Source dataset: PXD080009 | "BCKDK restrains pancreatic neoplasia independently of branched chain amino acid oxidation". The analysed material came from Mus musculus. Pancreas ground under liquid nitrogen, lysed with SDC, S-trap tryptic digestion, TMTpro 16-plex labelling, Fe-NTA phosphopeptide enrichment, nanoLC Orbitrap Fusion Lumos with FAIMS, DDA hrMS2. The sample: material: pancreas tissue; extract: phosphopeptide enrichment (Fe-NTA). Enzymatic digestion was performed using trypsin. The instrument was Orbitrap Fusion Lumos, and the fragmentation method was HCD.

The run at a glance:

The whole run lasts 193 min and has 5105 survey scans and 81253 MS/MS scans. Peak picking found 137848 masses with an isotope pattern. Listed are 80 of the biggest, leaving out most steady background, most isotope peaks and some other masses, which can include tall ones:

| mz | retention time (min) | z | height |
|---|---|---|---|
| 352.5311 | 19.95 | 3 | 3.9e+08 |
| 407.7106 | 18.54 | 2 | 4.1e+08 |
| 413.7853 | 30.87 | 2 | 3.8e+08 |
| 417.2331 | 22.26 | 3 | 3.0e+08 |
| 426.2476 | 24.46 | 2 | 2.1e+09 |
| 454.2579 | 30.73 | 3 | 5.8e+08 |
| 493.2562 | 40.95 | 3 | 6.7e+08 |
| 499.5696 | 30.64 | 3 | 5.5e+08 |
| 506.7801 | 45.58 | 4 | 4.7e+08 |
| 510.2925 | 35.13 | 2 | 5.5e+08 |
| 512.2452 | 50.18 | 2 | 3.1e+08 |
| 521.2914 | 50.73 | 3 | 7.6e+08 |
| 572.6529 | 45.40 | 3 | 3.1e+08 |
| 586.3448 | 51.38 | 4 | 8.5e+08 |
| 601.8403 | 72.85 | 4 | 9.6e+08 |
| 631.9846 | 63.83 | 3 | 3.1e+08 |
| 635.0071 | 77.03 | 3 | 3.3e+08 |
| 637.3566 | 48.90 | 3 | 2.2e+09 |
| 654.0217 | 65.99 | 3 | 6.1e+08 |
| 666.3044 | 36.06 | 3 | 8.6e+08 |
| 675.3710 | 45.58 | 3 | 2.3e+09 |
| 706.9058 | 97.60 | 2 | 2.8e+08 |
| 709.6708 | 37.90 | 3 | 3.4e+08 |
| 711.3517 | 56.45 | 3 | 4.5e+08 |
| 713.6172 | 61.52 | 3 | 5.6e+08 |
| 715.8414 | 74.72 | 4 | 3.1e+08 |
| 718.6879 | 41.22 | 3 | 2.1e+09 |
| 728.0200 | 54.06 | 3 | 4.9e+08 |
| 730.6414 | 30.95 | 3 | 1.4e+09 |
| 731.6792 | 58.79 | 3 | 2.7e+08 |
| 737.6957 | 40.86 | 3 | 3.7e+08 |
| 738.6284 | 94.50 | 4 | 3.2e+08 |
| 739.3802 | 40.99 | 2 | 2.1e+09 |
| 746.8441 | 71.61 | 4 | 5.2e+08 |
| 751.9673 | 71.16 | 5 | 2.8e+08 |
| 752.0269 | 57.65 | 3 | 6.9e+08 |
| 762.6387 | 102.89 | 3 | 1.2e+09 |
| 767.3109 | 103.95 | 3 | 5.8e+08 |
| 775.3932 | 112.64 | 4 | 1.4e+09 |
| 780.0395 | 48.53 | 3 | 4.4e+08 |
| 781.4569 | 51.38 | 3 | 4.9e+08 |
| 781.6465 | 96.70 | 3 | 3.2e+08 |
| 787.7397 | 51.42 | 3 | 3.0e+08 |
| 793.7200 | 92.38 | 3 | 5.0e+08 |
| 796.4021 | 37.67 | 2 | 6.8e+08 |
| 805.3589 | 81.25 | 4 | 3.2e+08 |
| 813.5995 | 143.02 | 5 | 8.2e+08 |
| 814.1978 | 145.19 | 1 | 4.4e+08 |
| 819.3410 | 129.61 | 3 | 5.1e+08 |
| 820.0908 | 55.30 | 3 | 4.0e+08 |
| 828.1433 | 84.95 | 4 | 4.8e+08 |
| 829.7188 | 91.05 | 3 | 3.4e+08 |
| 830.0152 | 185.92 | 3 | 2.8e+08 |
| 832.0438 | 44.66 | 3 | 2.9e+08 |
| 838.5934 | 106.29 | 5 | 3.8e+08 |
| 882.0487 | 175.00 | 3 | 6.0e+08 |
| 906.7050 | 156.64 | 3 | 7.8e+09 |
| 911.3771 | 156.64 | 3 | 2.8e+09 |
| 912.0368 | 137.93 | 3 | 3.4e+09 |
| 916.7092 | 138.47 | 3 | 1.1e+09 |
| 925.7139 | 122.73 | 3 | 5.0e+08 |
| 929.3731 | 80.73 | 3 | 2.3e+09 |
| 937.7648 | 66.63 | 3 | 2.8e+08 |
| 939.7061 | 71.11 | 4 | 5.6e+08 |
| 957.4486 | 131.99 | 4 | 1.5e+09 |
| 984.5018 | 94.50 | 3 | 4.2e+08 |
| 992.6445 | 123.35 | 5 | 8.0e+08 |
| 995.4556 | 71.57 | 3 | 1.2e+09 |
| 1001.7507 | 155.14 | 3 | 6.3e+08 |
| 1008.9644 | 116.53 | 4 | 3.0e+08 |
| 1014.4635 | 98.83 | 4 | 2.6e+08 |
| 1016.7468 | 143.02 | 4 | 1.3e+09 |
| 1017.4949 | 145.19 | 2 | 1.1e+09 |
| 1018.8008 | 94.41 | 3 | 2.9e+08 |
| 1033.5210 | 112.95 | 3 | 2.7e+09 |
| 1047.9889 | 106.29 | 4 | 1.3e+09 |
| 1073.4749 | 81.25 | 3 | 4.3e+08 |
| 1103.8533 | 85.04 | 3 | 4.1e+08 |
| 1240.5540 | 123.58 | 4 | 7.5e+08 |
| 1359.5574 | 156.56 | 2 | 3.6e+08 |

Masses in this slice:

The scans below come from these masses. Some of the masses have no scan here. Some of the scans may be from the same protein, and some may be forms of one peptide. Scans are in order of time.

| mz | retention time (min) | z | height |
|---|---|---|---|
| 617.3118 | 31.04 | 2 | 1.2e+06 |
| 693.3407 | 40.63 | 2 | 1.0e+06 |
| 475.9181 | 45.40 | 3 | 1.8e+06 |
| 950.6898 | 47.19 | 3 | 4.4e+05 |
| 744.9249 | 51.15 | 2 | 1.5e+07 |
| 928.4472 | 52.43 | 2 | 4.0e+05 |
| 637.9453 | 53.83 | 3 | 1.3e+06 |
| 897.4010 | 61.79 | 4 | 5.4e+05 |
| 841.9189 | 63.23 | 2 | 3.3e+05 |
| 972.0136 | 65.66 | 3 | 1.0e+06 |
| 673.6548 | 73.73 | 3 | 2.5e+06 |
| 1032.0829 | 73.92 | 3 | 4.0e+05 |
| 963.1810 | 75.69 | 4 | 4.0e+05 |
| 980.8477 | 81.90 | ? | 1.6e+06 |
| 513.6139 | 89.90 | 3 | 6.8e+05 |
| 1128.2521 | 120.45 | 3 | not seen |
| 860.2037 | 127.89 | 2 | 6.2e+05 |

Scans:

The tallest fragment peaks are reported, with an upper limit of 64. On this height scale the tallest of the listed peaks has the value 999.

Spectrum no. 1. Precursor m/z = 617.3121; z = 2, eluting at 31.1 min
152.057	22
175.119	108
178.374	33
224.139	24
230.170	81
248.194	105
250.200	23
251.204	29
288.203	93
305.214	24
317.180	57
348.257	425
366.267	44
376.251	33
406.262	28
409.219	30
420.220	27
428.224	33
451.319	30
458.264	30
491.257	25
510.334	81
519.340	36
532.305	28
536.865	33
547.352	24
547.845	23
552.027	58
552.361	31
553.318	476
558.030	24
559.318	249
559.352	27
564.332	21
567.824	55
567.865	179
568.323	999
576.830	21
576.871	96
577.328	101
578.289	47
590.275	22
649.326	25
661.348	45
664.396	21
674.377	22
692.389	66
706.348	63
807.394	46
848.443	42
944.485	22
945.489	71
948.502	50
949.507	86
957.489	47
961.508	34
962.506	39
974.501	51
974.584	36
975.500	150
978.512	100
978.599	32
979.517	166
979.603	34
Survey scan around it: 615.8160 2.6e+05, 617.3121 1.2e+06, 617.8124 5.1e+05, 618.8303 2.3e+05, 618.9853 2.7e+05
Match: [TMTpro]-ATSQSS[Phospho]IR (40%); else [TMTpro]-ATSQS[Phospho]SIR (15%)
Protein: Thioredoxin-related transmembrane protein 1 (Tmx1, Q8VBT0), if the peptide is right
Ions assigned (top candidate): 175.119 y(1) | 288.203 y(2) | 305.214 intact tag | 348.257 a(1) | 376.251 b(1) | 564.332 b(3) | 568.323 precursor-H3PO4^2 | 664.396 a(4) | 674.377 b(4)-H2O | 692.389 b(4) | 848.443 b(6)-H3PO4

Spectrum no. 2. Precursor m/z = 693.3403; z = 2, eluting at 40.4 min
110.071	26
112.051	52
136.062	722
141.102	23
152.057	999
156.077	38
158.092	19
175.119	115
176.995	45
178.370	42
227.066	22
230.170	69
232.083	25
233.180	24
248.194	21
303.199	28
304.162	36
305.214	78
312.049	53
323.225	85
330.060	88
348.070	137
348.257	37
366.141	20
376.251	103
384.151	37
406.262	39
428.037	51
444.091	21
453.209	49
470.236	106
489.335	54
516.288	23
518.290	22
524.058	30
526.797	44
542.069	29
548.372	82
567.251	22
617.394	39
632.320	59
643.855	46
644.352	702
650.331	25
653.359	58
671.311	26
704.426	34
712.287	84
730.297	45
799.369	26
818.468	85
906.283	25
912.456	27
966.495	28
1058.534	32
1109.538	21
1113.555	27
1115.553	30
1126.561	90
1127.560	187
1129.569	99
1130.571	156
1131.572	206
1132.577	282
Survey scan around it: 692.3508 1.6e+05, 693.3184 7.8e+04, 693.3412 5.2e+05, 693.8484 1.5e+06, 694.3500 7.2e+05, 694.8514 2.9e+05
Match: [TMTpro]-ALQSNPS[Phospho]ER (99%)
Protein: Tumor-associated glycoprotein E4 (Pvr, Q60977)
Ions assigned: 158.092 y(1)-NH3 | 175.119 y(1) | 304.162 y(2) | 305.214 intact tag | 348.257 a(1) | 376.251 b(1) | 470.236 y(4)-H3PO4 | 489.335 b(2) | 617.394 b(3) | 644.352 precursor-H3PO4^2 | 671.311 y(6)-H3PO4 | 704.426 b(4) | 799.369 y(7)-H3PO4 | 818.468 b(5) | 912.456 y(8)-H3PO4

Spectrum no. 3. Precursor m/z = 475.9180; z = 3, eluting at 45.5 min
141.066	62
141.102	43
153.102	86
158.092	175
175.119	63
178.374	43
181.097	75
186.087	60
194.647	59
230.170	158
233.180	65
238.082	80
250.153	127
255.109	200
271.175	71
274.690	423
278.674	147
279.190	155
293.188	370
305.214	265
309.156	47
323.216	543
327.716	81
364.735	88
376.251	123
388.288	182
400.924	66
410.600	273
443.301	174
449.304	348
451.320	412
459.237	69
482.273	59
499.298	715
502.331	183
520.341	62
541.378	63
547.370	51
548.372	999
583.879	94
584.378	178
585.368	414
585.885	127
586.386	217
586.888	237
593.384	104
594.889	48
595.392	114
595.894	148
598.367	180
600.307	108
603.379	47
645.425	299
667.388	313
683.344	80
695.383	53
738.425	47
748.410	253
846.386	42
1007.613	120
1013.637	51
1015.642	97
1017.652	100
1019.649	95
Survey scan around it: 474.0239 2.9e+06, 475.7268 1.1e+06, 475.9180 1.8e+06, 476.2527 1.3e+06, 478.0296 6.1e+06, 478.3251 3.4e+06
Match: [TMTpro]-GHS[Phospho]PDPK[TMTpro] (45%); else [TMTpro]-GHS[Phospho]DPPK[TMTpro] (40%)
Protein: PDZ domain-containing protein 2 (Pdzd2, E9Q1M1), if the peptide is right
Ions assigned (top candidate): 250.153 b(2)^2 | 274.690 y(2)^2 | 305.214 intact tag | 451.320 y(1) | 499.298 b(2) | 548.372 y(2)

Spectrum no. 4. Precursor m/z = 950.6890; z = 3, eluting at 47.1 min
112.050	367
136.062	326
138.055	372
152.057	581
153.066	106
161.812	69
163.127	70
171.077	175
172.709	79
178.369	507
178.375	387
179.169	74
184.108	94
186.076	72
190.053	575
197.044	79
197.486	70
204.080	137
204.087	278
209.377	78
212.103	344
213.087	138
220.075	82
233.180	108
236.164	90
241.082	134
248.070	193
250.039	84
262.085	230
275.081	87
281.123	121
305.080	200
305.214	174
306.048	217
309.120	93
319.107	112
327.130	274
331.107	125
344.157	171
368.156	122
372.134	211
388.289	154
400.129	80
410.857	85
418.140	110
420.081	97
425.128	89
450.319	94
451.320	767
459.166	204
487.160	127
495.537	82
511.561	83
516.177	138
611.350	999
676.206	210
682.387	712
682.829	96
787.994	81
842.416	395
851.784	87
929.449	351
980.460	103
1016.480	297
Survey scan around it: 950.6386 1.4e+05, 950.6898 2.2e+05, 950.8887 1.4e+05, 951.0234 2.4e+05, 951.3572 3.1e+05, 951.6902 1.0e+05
Match: [Acetyl]-M[Oxidation]DPNC[Carbamidomethyl]SC[Carbamidomethyl]STGGSC[Carbamidomethyl]TC[Carbamidomethyl]TSSC[Carbamidomethyl]AC[Carbamidomethyl]K[TMTpro] (90%)
Protein: Metallothionein-1 (Mt1, P02802)
Ions assigned: 190.053 b(1) | 241.082 b(2)-CH4SO | 305.080 b(2) | 305.214 intact tag | 319.107 internal SC[Carbamidomethyl]A | 327.130 internal DPN | 372.134 internal PNC[Carbamidomethyl] | 451.320 y(1) | 459.166 internal PNC[Carbamidomethyl]S | 487.160 internal DPNC[Carbamidomethyl] | 516.177 b(4) | 611.350 y(2) | 676.206 b(5) | 682.387 y(3) | 842.416 y(4) | 929.449 y(5) | 1016.480 y(6)

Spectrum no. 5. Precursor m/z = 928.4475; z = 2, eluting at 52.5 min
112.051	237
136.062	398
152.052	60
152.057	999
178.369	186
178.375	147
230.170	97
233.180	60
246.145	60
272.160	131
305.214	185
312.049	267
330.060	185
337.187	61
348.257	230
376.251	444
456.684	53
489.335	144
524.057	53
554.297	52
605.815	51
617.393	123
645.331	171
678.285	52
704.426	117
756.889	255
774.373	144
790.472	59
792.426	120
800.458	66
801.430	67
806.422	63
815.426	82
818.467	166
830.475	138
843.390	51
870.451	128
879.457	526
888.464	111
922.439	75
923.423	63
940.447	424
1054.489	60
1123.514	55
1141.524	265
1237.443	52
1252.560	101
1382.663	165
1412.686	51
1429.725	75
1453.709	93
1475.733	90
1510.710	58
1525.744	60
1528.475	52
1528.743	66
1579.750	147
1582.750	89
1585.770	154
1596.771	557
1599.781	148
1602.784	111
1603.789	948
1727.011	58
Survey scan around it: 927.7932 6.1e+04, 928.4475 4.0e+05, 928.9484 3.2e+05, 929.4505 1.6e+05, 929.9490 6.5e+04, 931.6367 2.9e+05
Against scan 2, this peptide measures about 470.21 Da heavier. Recurring here: that scan's b(1), b(2), b(3), b(4) and b(5). Shifted by that mass: scan 2's y(1) to 645.331 (y(5) here), y(2) to 774.373 (y(6) here).
Match: [TMTpro]-ALQSNPS[Phospho]ERENVQ (99%)
Protein: Tumor-associated glycoprotein E4 (Pvr, Q60977)
Ions assigned: 246.145 y(2) | 305.214 intact tag | 348.257 a(1) | 376.251 b(1) | 489.335 b(2) | 617.393 b(3) | 645.331 y(5) | 704.426 b(4) | 756.889 b(11)-H3PO4^2 | 774.373 y(6) | 790.472 a(5) | 800.458 b(5)-H2O | 806.422 b(12)-H3PO4^2 | 818.467 b(5) | 843.390 y(7)-H3PO4 | 879.457 precursor-H3PO4^2 | 940.447 y(8)-H3PO4 | 1054.489 y(9)-H3PO4 | 1141.524 y(10)-H3PO4 | 1382.663 y(12)-H3PO4

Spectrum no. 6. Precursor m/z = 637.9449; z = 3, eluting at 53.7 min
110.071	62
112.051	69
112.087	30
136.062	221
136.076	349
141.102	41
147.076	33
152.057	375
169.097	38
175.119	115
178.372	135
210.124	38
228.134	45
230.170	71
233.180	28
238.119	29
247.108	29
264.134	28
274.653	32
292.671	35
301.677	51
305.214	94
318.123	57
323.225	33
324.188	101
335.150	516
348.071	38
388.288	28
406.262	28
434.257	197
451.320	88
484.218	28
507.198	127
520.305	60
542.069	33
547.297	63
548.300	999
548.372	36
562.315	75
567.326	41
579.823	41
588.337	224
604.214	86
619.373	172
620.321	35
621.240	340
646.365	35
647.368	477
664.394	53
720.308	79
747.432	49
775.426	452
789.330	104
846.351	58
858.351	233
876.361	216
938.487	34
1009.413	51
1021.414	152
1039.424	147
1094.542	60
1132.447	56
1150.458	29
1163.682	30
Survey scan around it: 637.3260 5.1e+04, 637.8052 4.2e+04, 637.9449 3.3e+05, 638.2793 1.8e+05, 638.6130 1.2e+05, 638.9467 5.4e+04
Match: [TMTpro]-ENVQYSS[Phospho]VNGDC[Carbamidomethyl]R (60%); else [TMTpro]-ENVQYS[Phospho]SVNGDC[Carbamidomethyl]R (40%)
Protein: Tumor-associated glycoprotein E4 (Pvr, Q60977)
Ions assigned (top candidate): 112.087 immonium R-NH3 | 136.076 immonium Y | 175.119 y(1) | 228.134 internal VQ | 305.214 intact tag | 318.123 y(2)-NH3 | 335.150 y(2) | 406.262 a(1) | 434.257 b(1) | 507.198 y(4) | 520.305 a(2) | 548.300 b(2) | 604.214 y(5)-NH3 | 619.373 a(3) | 621.240 y(5) | 647.368 b(3) | 720.308 y(6) | 747.432 a(4) | 775.426 b(4) | 789.330 y(7)-H3PO4 | 876.361 y(8)-H3PO4 | 938.487 b(5) | 1039.424 y(9)-H3PO4 | 1094.542 b(7)-H3PO4

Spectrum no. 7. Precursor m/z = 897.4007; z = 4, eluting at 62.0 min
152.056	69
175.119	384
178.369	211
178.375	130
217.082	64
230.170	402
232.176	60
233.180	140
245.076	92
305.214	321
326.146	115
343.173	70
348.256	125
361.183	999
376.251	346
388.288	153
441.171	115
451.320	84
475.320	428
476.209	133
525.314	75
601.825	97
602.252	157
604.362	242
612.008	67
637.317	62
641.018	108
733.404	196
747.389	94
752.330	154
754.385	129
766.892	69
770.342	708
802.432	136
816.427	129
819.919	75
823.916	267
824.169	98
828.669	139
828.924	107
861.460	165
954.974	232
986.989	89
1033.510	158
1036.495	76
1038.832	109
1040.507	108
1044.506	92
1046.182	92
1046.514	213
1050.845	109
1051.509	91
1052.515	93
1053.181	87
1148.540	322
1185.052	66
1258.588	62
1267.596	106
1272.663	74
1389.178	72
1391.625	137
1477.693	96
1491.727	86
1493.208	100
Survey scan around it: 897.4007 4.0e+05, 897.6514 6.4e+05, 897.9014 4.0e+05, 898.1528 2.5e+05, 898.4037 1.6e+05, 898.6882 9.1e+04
Match: [TMTpro]-AVEEQGDDQDS[Phospho]EK[TMTpro]S[Phospho]K[TMTpro]PAGS[Phospho]DGER (95%)
Protein: Heterogeneous nuclear ribonucleoprotein U-like protein 2 (Hnrnpul2, Q00PI9)
Ions assigned: 175.119 y(1) | 305.214 intact tag | 343.173 y(3)-H2O | 348.256 a(1) | 361.183 y(3) | 376.251 b(1) | 475.320 b(2) | 476.209 y(4) | 601.825 y(9)-H3PO4^2 | 602.252 y(6)-H3PO4 | 604.362 b(3) | 733.404 b(4) | 770.342 y(8)-H3PO4 | 861.460 b(5) | 1033.510 b(7) | 1148.540 b(8) | 1258.588 b(9)-H2O | 1391.625 b(10)

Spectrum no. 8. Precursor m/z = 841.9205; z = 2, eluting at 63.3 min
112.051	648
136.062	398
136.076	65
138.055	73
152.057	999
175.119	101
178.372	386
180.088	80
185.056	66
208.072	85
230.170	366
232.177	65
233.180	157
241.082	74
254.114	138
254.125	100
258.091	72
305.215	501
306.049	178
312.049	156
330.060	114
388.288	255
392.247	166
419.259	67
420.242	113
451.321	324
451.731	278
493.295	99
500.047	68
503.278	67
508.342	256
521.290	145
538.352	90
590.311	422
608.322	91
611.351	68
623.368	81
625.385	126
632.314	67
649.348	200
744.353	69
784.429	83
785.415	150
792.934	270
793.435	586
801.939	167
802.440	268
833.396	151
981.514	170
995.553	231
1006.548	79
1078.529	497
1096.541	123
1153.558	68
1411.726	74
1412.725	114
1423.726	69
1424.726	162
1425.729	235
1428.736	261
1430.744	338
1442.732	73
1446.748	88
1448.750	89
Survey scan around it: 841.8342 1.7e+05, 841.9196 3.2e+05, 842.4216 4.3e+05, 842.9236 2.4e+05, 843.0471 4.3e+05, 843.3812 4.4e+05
Match: [TMTpro]-SES[Phospho]PLC[Carbamidomethyl]SSK[TMTpro] (99%)
Protein: RNA polymerase II elongation factor ELL2 (Ell2, Q3UKU1)
Ions assigned: 305.215 intact tag | 392.247 b(1) | 451.321 y(1) | 493.295 a(2) | 503.278 b(2)-H2O | 521.290 b(2) | 538.352 y(2) | 590.311 b(3)-H3PO4 | 625.385 y(3) | 785.415 y(4) | 792.934 precursor-H3PO4^2 | 995.553 y(6)

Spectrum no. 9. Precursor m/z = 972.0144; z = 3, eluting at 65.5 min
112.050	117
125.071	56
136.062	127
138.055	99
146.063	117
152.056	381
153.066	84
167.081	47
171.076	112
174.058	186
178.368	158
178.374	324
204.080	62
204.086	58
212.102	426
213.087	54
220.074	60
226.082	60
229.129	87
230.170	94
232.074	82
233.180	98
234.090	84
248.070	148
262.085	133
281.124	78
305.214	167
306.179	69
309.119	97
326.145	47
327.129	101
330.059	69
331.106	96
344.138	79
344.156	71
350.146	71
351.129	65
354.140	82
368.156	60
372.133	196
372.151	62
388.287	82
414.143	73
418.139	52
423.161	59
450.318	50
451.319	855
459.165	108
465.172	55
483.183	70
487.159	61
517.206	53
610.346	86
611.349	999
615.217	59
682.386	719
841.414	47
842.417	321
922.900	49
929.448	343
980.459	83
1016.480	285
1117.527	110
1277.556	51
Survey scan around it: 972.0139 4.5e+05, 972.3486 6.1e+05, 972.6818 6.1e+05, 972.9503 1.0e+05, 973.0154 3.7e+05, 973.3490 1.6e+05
Match: [Acetyl]-MDPNC[Carbamidomethyl]S[Phospho]C[Carbamidomethyl]STGGSC[Carbamidomethyl]TC[Carbamidomethyl]TSSC[Carbamidomethyl]AC[Carbamidomethyl]K[TMTpro] (25%); else [Acetyl]-MDPNC[Carbamidomethyl]SC[Carbamidomethyl]S[Phospho]TGGSC[Carbamidomethyl]TC[Carbamidomethyl]TSSC[Carbamidomethyl]AC[Carbamidomethyl]K[TMTpro] (20%); else [Acetyl]-MDPNC[Carbamidomethyl]SC[Carbamidomethyl]STGGS[Phospho]C[Carbamidomethyl]TC[Carbamidomethyl]TSSC[Carbamidomethyl]AC[Carbamidomethyl]K[TMTpro] (20%); else [Acetyl]-MDPNC[Carbamidomethyl]SC[Carbamidomethyl]ST[Phospho]GGSC[Carbamidomethyl]TC[Carbamidomethyl]TSSC[Carbamidomethyl]AC[Carbamidomethyl]K[TMTpro] (10%)
Protein: Metallothionein-1 (Mt1, P02802), if the peptide is right
Ions assigned (top candidate): 146.063 a(1) | 174.058 b(1) | 204.080 internal C[Carbamidomethyl]A-CO | 212.102 internal PN | 213.087 internal DP | 220.074 internal C[Carbamidomethyl]S-CO | 232.074 internal C[Carbamidomethyl]A | 234.090 internal C[Carbamidomethyl]T-CO | 248.070 internal C[Carbamidomethyl]S | 262.085 internal C[Carbamidomethyl]T | 305.214 intact tag | 306.179 y(2)^2 | 327.129 internal DPN | 372.133 internal PNC[Carbamidomethyl] | 451.319 y(1) | 487.159 internal DPNC[Carbamidomethyl] | 611.349 y(2) | 682.386 y(3) | 842.417 y(4) | 929.448 y(5) | 1016.480 y(6) | 1117.527 y(7) | 1277.556 y(8)

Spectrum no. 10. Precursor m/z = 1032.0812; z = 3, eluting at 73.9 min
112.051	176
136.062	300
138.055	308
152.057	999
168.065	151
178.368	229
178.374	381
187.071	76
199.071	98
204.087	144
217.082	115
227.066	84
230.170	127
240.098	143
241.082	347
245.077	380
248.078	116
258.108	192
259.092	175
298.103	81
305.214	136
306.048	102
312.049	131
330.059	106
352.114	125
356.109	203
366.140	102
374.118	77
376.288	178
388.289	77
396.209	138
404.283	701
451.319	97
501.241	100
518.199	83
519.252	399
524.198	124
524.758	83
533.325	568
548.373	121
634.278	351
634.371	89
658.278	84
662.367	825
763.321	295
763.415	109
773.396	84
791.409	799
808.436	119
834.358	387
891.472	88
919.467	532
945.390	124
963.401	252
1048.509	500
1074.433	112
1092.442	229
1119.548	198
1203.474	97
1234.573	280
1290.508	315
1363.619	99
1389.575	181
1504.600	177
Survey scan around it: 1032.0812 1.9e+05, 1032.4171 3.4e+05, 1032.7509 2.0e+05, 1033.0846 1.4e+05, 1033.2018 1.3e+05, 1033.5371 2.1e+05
Match: [TMTpro]-VEEEQEADEEDVS[Phospho]EEEAEDREGAS (99%)
Protein: Thioredoxin-related transmembrane protein 1 (Tmx1, Q8VBT0)
Ions assigned: 187.071 internal AD | 217.082 internal DE-CO | 227.066 internal DE-H2O | 240.098 internal EQ-H2O | 241.082 internal EE-H2O | 245.077 internal DE | 258.108 internal EQ | 259.092 internal EE | 305.214 intact tag | 356.109 internal DEE-H2O | 374.118 internal DEE | 376.288 a(1) | 404.283 b(1) | 501.241 y(5)-H2O | 519.252 y(5) | 533.325 b(2) | 634.278 y(6) | 634.371 a(3) | 662.367 b(3) | 763.321 y(7) | 763.415 a(4) | 773.396 b(4)-H2O | 791.409 b(4) | 834.358 y(8) | 891.472 a(5) | 919.467 b(5) | 945.390 y(9)-H2O | 963.401 y(9) | 1048.509 b(6) | 1074.433 y(10)-H2O | 1092.442 y(10) | 1119.548 b(7) | 1203.474 y(11)-H2O | 1234.573 b(8) | 1290.508 y(12)-H3PO4 | 1363.619 b(9) | 1389.575 y(13)-H3PO4 | 1504.600 y(14)-H3PO4

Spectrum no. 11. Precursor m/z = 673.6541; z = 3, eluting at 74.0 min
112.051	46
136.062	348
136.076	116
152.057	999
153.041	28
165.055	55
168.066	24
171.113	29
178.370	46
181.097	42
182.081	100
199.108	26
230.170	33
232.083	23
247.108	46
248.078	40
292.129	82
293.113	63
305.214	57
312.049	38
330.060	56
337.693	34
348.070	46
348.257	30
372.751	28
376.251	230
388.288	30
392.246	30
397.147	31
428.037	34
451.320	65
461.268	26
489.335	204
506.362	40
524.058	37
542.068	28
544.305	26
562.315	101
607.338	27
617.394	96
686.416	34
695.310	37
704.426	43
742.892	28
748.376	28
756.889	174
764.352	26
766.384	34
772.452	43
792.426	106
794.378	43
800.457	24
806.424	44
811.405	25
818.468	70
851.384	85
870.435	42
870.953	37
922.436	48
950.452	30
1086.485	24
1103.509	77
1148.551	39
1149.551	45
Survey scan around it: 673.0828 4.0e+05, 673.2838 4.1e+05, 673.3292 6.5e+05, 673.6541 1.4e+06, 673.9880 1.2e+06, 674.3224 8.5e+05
Against scan 5, the neutral mass is about 163.06 Da heavier. The peaks in common include scan 5's b(1), b(2), b(3), b(4) and b(5).
Match: [TMTpro]-ALQSNPS[Phospho]ERENVQY (99%)
Protein: Tumor-associated glycoprotein E4 (Pvr, Q60977)
Ions assigned: 136.076 immonium Y | 182.081 y(1) | 292.129 y(2)-H2O | 293.113 y(2)-NH3 | 305.214 intact tag | 348.257 a(1) | 376.251 b(1) | 489.335 b(2) | 617.394 b(3) | 686.416 b(4)-H2O | 704.426 b(4) | 756.889 b(11)-H3PO4^2 | 800.457 b(5)-H2O | 806.424 b(12)-H3PO4^2 | 818.468 b(5) | 1103.509 y(9)-H3PO4

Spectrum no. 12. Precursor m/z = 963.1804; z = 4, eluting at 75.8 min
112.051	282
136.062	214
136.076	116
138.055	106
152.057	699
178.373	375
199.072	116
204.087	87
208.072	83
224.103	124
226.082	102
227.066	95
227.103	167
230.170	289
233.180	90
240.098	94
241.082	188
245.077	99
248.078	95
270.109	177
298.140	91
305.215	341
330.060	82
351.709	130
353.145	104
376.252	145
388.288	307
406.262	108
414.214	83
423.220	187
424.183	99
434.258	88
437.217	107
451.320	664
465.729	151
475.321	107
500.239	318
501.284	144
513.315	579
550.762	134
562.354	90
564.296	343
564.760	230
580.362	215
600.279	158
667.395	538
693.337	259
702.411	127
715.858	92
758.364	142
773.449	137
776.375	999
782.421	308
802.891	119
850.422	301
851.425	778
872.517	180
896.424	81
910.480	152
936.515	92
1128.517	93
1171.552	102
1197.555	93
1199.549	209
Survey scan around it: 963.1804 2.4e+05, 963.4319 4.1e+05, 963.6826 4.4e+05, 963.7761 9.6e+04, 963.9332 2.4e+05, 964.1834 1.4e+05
Match: [TMTpro]-SGDET[Phospho]PGS[Phospho]EAPGDK[TMTpro]AVEEQGDDQDSEK[TMTpro] (90%)
Protein: Heterogeneous nuclear ribonucleoprotein U-like protein 2 (Hnrnpul2, Q00PI9)
Ions assigned: 270.109 internal PGD | 298.140 internal EAP | 305.215 intact tag | 451.320 y(1) | 562.354 y(2)-H2O | 564.296 b(3) | 580.362 y(2) | 667.395 y(3) | 693.337 b(4) | 702.411 internal PGDK[TMTpro] | 773.449 internal PGDK[TMTpro]A | 776.375 b(5)-H3PO4 | 782.421 y(4) | 872.517 internal PGDK[TMTpro]AV | 910.480 y(5) | 1197.555 y(8)

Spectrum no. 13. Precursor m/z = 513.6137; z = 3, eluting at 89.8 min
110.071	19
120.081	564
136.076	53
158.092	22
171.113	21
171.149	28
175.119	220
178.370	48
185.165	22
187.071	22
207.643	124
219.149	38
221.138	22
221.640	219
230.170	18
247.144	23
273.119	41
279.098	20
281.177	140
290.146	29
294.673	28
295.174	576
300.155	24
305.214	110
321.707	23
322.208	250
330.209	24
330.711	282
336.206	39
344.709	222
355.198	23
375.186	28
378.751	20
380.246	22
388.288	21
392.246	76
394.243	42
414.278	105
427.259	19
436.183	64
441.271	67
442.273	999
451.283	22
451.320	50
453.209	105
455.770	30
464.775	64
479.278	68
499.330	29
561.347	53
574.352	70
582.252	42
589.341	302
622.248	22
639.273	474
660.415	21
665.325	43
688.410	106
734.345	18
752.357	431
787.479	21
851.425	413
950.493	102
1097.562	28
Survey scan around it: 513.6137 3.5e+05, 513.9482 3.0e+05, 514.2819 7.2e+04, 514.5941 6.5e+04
Match: [TMTpro]-HFVVLGEYDR (99%)
Protein: Chymopasin (Ctrl, Q9ER05)
Ions assigned: 110.071 immonium H | 120.081 immonium F | 136.076 immonium Y | 158.092 y(1)-NH3 | 171.113 internal LG | 175.119 y(1) | 187.071 internal GE | 219.149 internal FV-CO | 221.640 b(1)^2 | 247.144 internal FV | 273.119 y(2)-NH3 | 279.098 internal YD | 290.146 y(2) | 295.174 b(2)^2 | 300.155 internal LGE | 305.214 intact tag | 344.709 b(3)^2 | 394.243 b(4)^2 | 414.278 a(1) | 436.183 y(3)-NH3 | 442.273 b(1) | 453.209 y(3) | 561.347 a(2) | 582.252 y(4) | 589.341 b(2) | 622.248 y(5)-NH3 | 639.273 y(5) | 660.415 a(3) | 688.410 b(3) | 734.345 y(6)-H2O | 752.357 y(6) | 787.479 b(4) | 851.425 y(7) | 950.493 y(8) | 1097.562 y(9)

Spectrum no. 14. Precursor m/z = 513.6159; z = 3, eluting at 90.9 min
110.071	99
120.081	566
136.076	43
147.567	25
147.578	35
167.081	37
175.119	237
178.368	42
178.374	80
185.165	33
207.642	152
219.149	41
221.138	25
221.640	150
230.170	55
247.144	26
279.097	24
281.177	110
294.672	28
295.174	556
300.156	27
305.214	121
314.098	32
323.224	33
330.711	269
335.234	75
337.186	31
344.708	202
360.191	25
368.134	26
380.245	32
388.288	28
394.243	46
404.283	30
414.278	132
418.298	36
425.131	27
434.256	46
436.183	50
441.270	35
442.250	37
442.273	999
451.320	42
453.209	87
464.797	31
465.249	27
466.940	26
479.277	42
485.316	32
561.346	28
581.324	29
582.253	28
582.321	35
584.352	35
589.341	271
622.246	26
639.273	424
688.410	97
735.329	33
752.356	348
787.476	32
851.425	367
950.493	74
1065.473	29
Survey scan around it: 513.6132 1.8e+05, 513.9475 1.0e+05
The same precursor as scan 13. Shared peaks include that scan's b(4)^2, y(1), y(3), y(4), y(5), y(6), y(7) and y(8).
Match: [TMTpro]-HFVVLGEYDR (99%)
Protein: Chymopasin (Ctrl, Q9ER05)
Ions assigned: 110.071 immonium H | 120.081 immonium F | 136.076 immonium Y | 175.119 y(1) | 219.149 internal FV-CO | 221.640 b(1)^2 | 247.144 internal FV | 279.097 internal YD | 295.174 b(2)^2 | 300.156 internal LGE | 305.214 intact tag | 344.708 b(3)^2 | 394.243 b(4)^2 | 414.278 a(1) | 436.183 y(3)-NH3 | 442.273 b(1) | 453.209 y(3) | 561.346 a(2) | 582.253 y(4) | 589.341 b(2) | 622.246 y(5)-NH3 | 639.273 y(5) | 688.410 b(3) | 735.329 y(6)-NH3 | 752.356 y(6) | 787.476 b(4) | 851.425 y(7) | 950.493 y(8)

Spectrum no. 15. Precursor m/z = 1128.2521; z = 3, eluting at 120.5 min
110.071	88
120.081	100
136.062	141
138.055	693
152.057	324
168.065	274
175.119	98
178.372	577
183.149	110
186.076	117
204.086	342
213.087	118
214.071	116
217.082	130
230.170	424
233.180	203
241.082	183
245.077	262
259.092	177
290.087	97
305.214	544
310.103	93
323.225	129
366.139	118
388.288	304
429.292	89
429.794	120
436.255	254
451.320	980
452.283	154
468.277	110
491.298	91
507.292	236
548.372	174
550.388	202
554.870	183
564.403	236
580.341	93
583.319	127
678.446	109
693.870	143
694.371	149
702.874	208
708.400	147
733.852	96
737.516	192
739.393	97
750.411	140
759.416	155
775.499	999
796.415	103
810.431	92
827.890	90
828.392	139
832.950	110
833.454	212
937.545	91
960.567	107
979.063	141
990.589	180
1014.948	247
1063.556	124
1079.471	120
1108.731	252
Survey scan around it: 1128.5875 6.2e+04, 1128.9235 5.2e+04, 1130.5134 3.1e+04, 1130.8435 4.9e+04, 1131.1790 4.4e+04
Match: [TMTpro]-K[TMTpro]YSSC[Carbamidomethyl]S[Phospho]TIFLDDSTVSQPNLK[TMTpro] (35%); else [TMTpro]-K[TMTpro]YSSC[Carbamidomethyl]ST[Phospho]IFLDDSTVSQPNLK[TMTpro] (25%); else [TMTpro]-K[TMTpro]YS[Phospho]SC[Carbamidomethyl]STIFLDDSTVSQPNLK[TMTpro] (20%); else [TMTpro]-K[TMTpro]YSS[Phospho]C[Carbamidomethyl]STIFLDDSTVSQPNLK[TMTpro] (20%)
Protein: Cyclin-Y (Ccny, Q8BGU5)
Ions assigned (top candidate): 120.081 immonium F | 305.214 intact tag | 451.320 y(1) | 452.283 y(5)^2 | 564.403 y(2) | 678.446 y(3) | 702.874 b(7)-H3PO4^2 | 737.516 b(1) | 759.416 b(8)-H3PO4^2 | 775.499 y(4) | 828.392 y(19)^3 | 832.950 b(9)-H3PO4^2 | 833.454 b(9)-H3PO4^2 13C | 990.589 y(6)

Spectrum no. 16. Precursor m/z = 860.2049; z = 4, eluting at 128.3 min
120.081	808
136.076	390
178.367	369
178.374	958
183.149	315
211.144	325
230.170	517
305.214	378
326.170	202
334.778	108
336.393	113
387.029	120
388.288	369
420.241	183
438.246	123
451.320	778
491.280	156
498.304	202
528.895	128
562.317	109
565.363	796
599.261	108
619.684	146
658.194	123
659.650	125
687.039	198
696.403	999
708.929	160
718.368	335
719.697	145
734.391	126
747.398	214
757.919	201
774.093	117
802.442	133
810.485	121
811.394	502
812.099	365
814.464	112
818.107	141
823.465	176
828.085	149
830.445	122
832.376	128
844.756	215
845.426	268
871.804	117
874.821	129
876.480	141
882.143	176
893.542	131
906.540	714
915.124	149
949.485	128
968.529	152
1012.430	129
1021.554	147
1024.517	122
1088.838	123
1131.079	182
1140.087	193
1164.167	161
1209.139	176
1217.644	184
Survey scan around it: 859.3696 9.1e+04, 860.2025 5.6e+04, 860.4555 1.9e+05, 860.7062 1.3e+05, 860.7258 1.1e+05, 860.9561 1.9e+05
Match: [TMTpro]-DAASS[Phospho]PQK[TMTpro]RPLDSDFIDPLMNK[TMTpro] (55%); else [TMTpro]-DAAS[Phospho]SPQK[TMTpro]RPLDSDFIDPLMNK[TMTpro] (30%)
Protein: RNA polymerase II elongation factor ELL2 (Ell2, Q3UKU1)
Ions assigned (top candidate): 120.081 immonium F | 305.214 intact tag | 326.170 internal PLD | 420.241 b(1) | 451.320 y(1) | 491.280 b(2) | 562.317 b(3) | 565.363 y(2) | 696.403 y(3) | 718.368 b(5)-H3PO4 | 719.697 b(14)^3 | 844.756 b(17)^3 | 874.821 y(17)^3 | 906.540 y(5) | 1021.554 y(6) | 1217.644 b(17)-H3PO4^2

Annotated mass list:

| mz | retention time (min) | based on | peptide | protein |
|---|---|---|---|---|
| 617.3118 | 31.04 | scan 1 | [TMTpro]-ATSQSS[Phospho]IR (only a guess) | Tmx1, if the peptide is right |
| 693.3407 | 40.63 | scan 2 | [TMTpro]-ALQSNPS[Phospho]ER | Pvr |
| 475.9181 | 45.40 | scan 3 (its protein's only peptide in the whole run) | [TMTpro]-GHS[Phospho]PDPK[TMTpro] (only a guess) | Pdzd2, if the peptide is right (rests on one peptide) |
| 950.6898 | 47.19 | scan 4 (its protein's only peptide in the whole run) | [Acetyl]-M[Oxidation]DPNC[Carbamidomethyl]SC[Carbamidomethyl]STGGSC[Carbamidomethyl]TC[Carbamidomethyl]TSSC[Carbamidomethyl]AC[Carbamidomethyl]K[TMTpro] | Mt1 (rests on one peptide) |
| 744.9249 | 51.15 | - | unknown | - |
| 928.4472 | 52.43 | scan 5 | [TMTpro]-ALQSNPS[Phospho]ERENVQ | Pvr |
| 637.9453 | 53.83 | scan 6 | [TMTpro]-ENVQYSS[Phospho]VNGDC[Carbamidomethyl]R (site uncertain) | Pvr |
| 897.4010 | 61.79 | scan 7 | [TMTpro]-AVEEQGDDQDS[Phospho]EK[TMTpro]S[Phospho]K[TMTpro]PAGS[Phospho]DGER | Hnrnpul2 |
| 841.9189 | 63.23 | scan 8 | [TMTpro]-SES[Phospho]PLC[Carbamidomethyl]SSK[TMTpro] | Ell2 |
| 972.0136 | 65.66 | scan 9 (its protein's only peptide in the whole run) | [Acetyl]-MDPNC[Carbamidomethyl]S[Phospho]C[Carbamidomethyl]STGGSC[Carbamidomethyl]TC[Carbamidomethyl]TSSC[Carbamidomethyl]AC[Carbamidomethyl]K[TMTpro] (only a guess) | Mt1, if the peptide is right (rests on one peptide) |
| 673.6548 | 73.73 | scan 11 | [TMTpro]-ALQSNPS[Phospho]ERENVQY | Pvr |
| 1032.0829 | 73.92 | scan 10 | [TMTpro]-VEEEQEADEEDVS[Phospho]EEEAEDREGAS | Tmx1 |
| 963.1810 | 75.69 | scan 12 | [TMTpro]-SGDET[Phospho]PGS[Phospho]EAPGDK[TMTpro]AVEEQGDDQDSEK[TMTpro] | Hnrnpul2 |
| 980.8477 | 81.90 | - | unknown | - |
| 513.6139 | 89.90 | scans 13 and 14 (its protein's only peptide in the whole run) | [TMTpro]-HFVVLGEYDR | Ctrl (rests on one peptide) |
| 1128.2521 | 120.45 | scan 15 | [TMTpro]-K[TMTpro]YSSC[Carbamidomethyl]S[Phospho]TIFLDDSTVSQPNLK[TMTpro] (site uncertain) | Ccny |
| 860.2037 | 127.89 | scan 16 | [TMTpro]-DAASS[Phospho]PQK[TMTpro]RPLDSDFIDPLMNK[TMTpro] (site uncertain) | Ell2 |

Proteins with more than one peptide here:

- Scans 2, 5, 6 and 11: 4 peptides of Tumor-associated glycoprotein E4 (Pvr, Q60977). These scans cover residues 385-406 of its 415 residues.
- Scans 7 and 12: 2 peptides of Heterogeneous nuclear ribonucleoprotein U-like protein 2 (Hnrnpul2, Q00PI9). These scans cover residues 159-195 of its 745 residues.
- Scans 8 and 16: 2 peptides of RNA polymerase II elongation factor ELL2 (Ell2, Q3UKU1). These scans cover residues 302-332 of its 639 residues.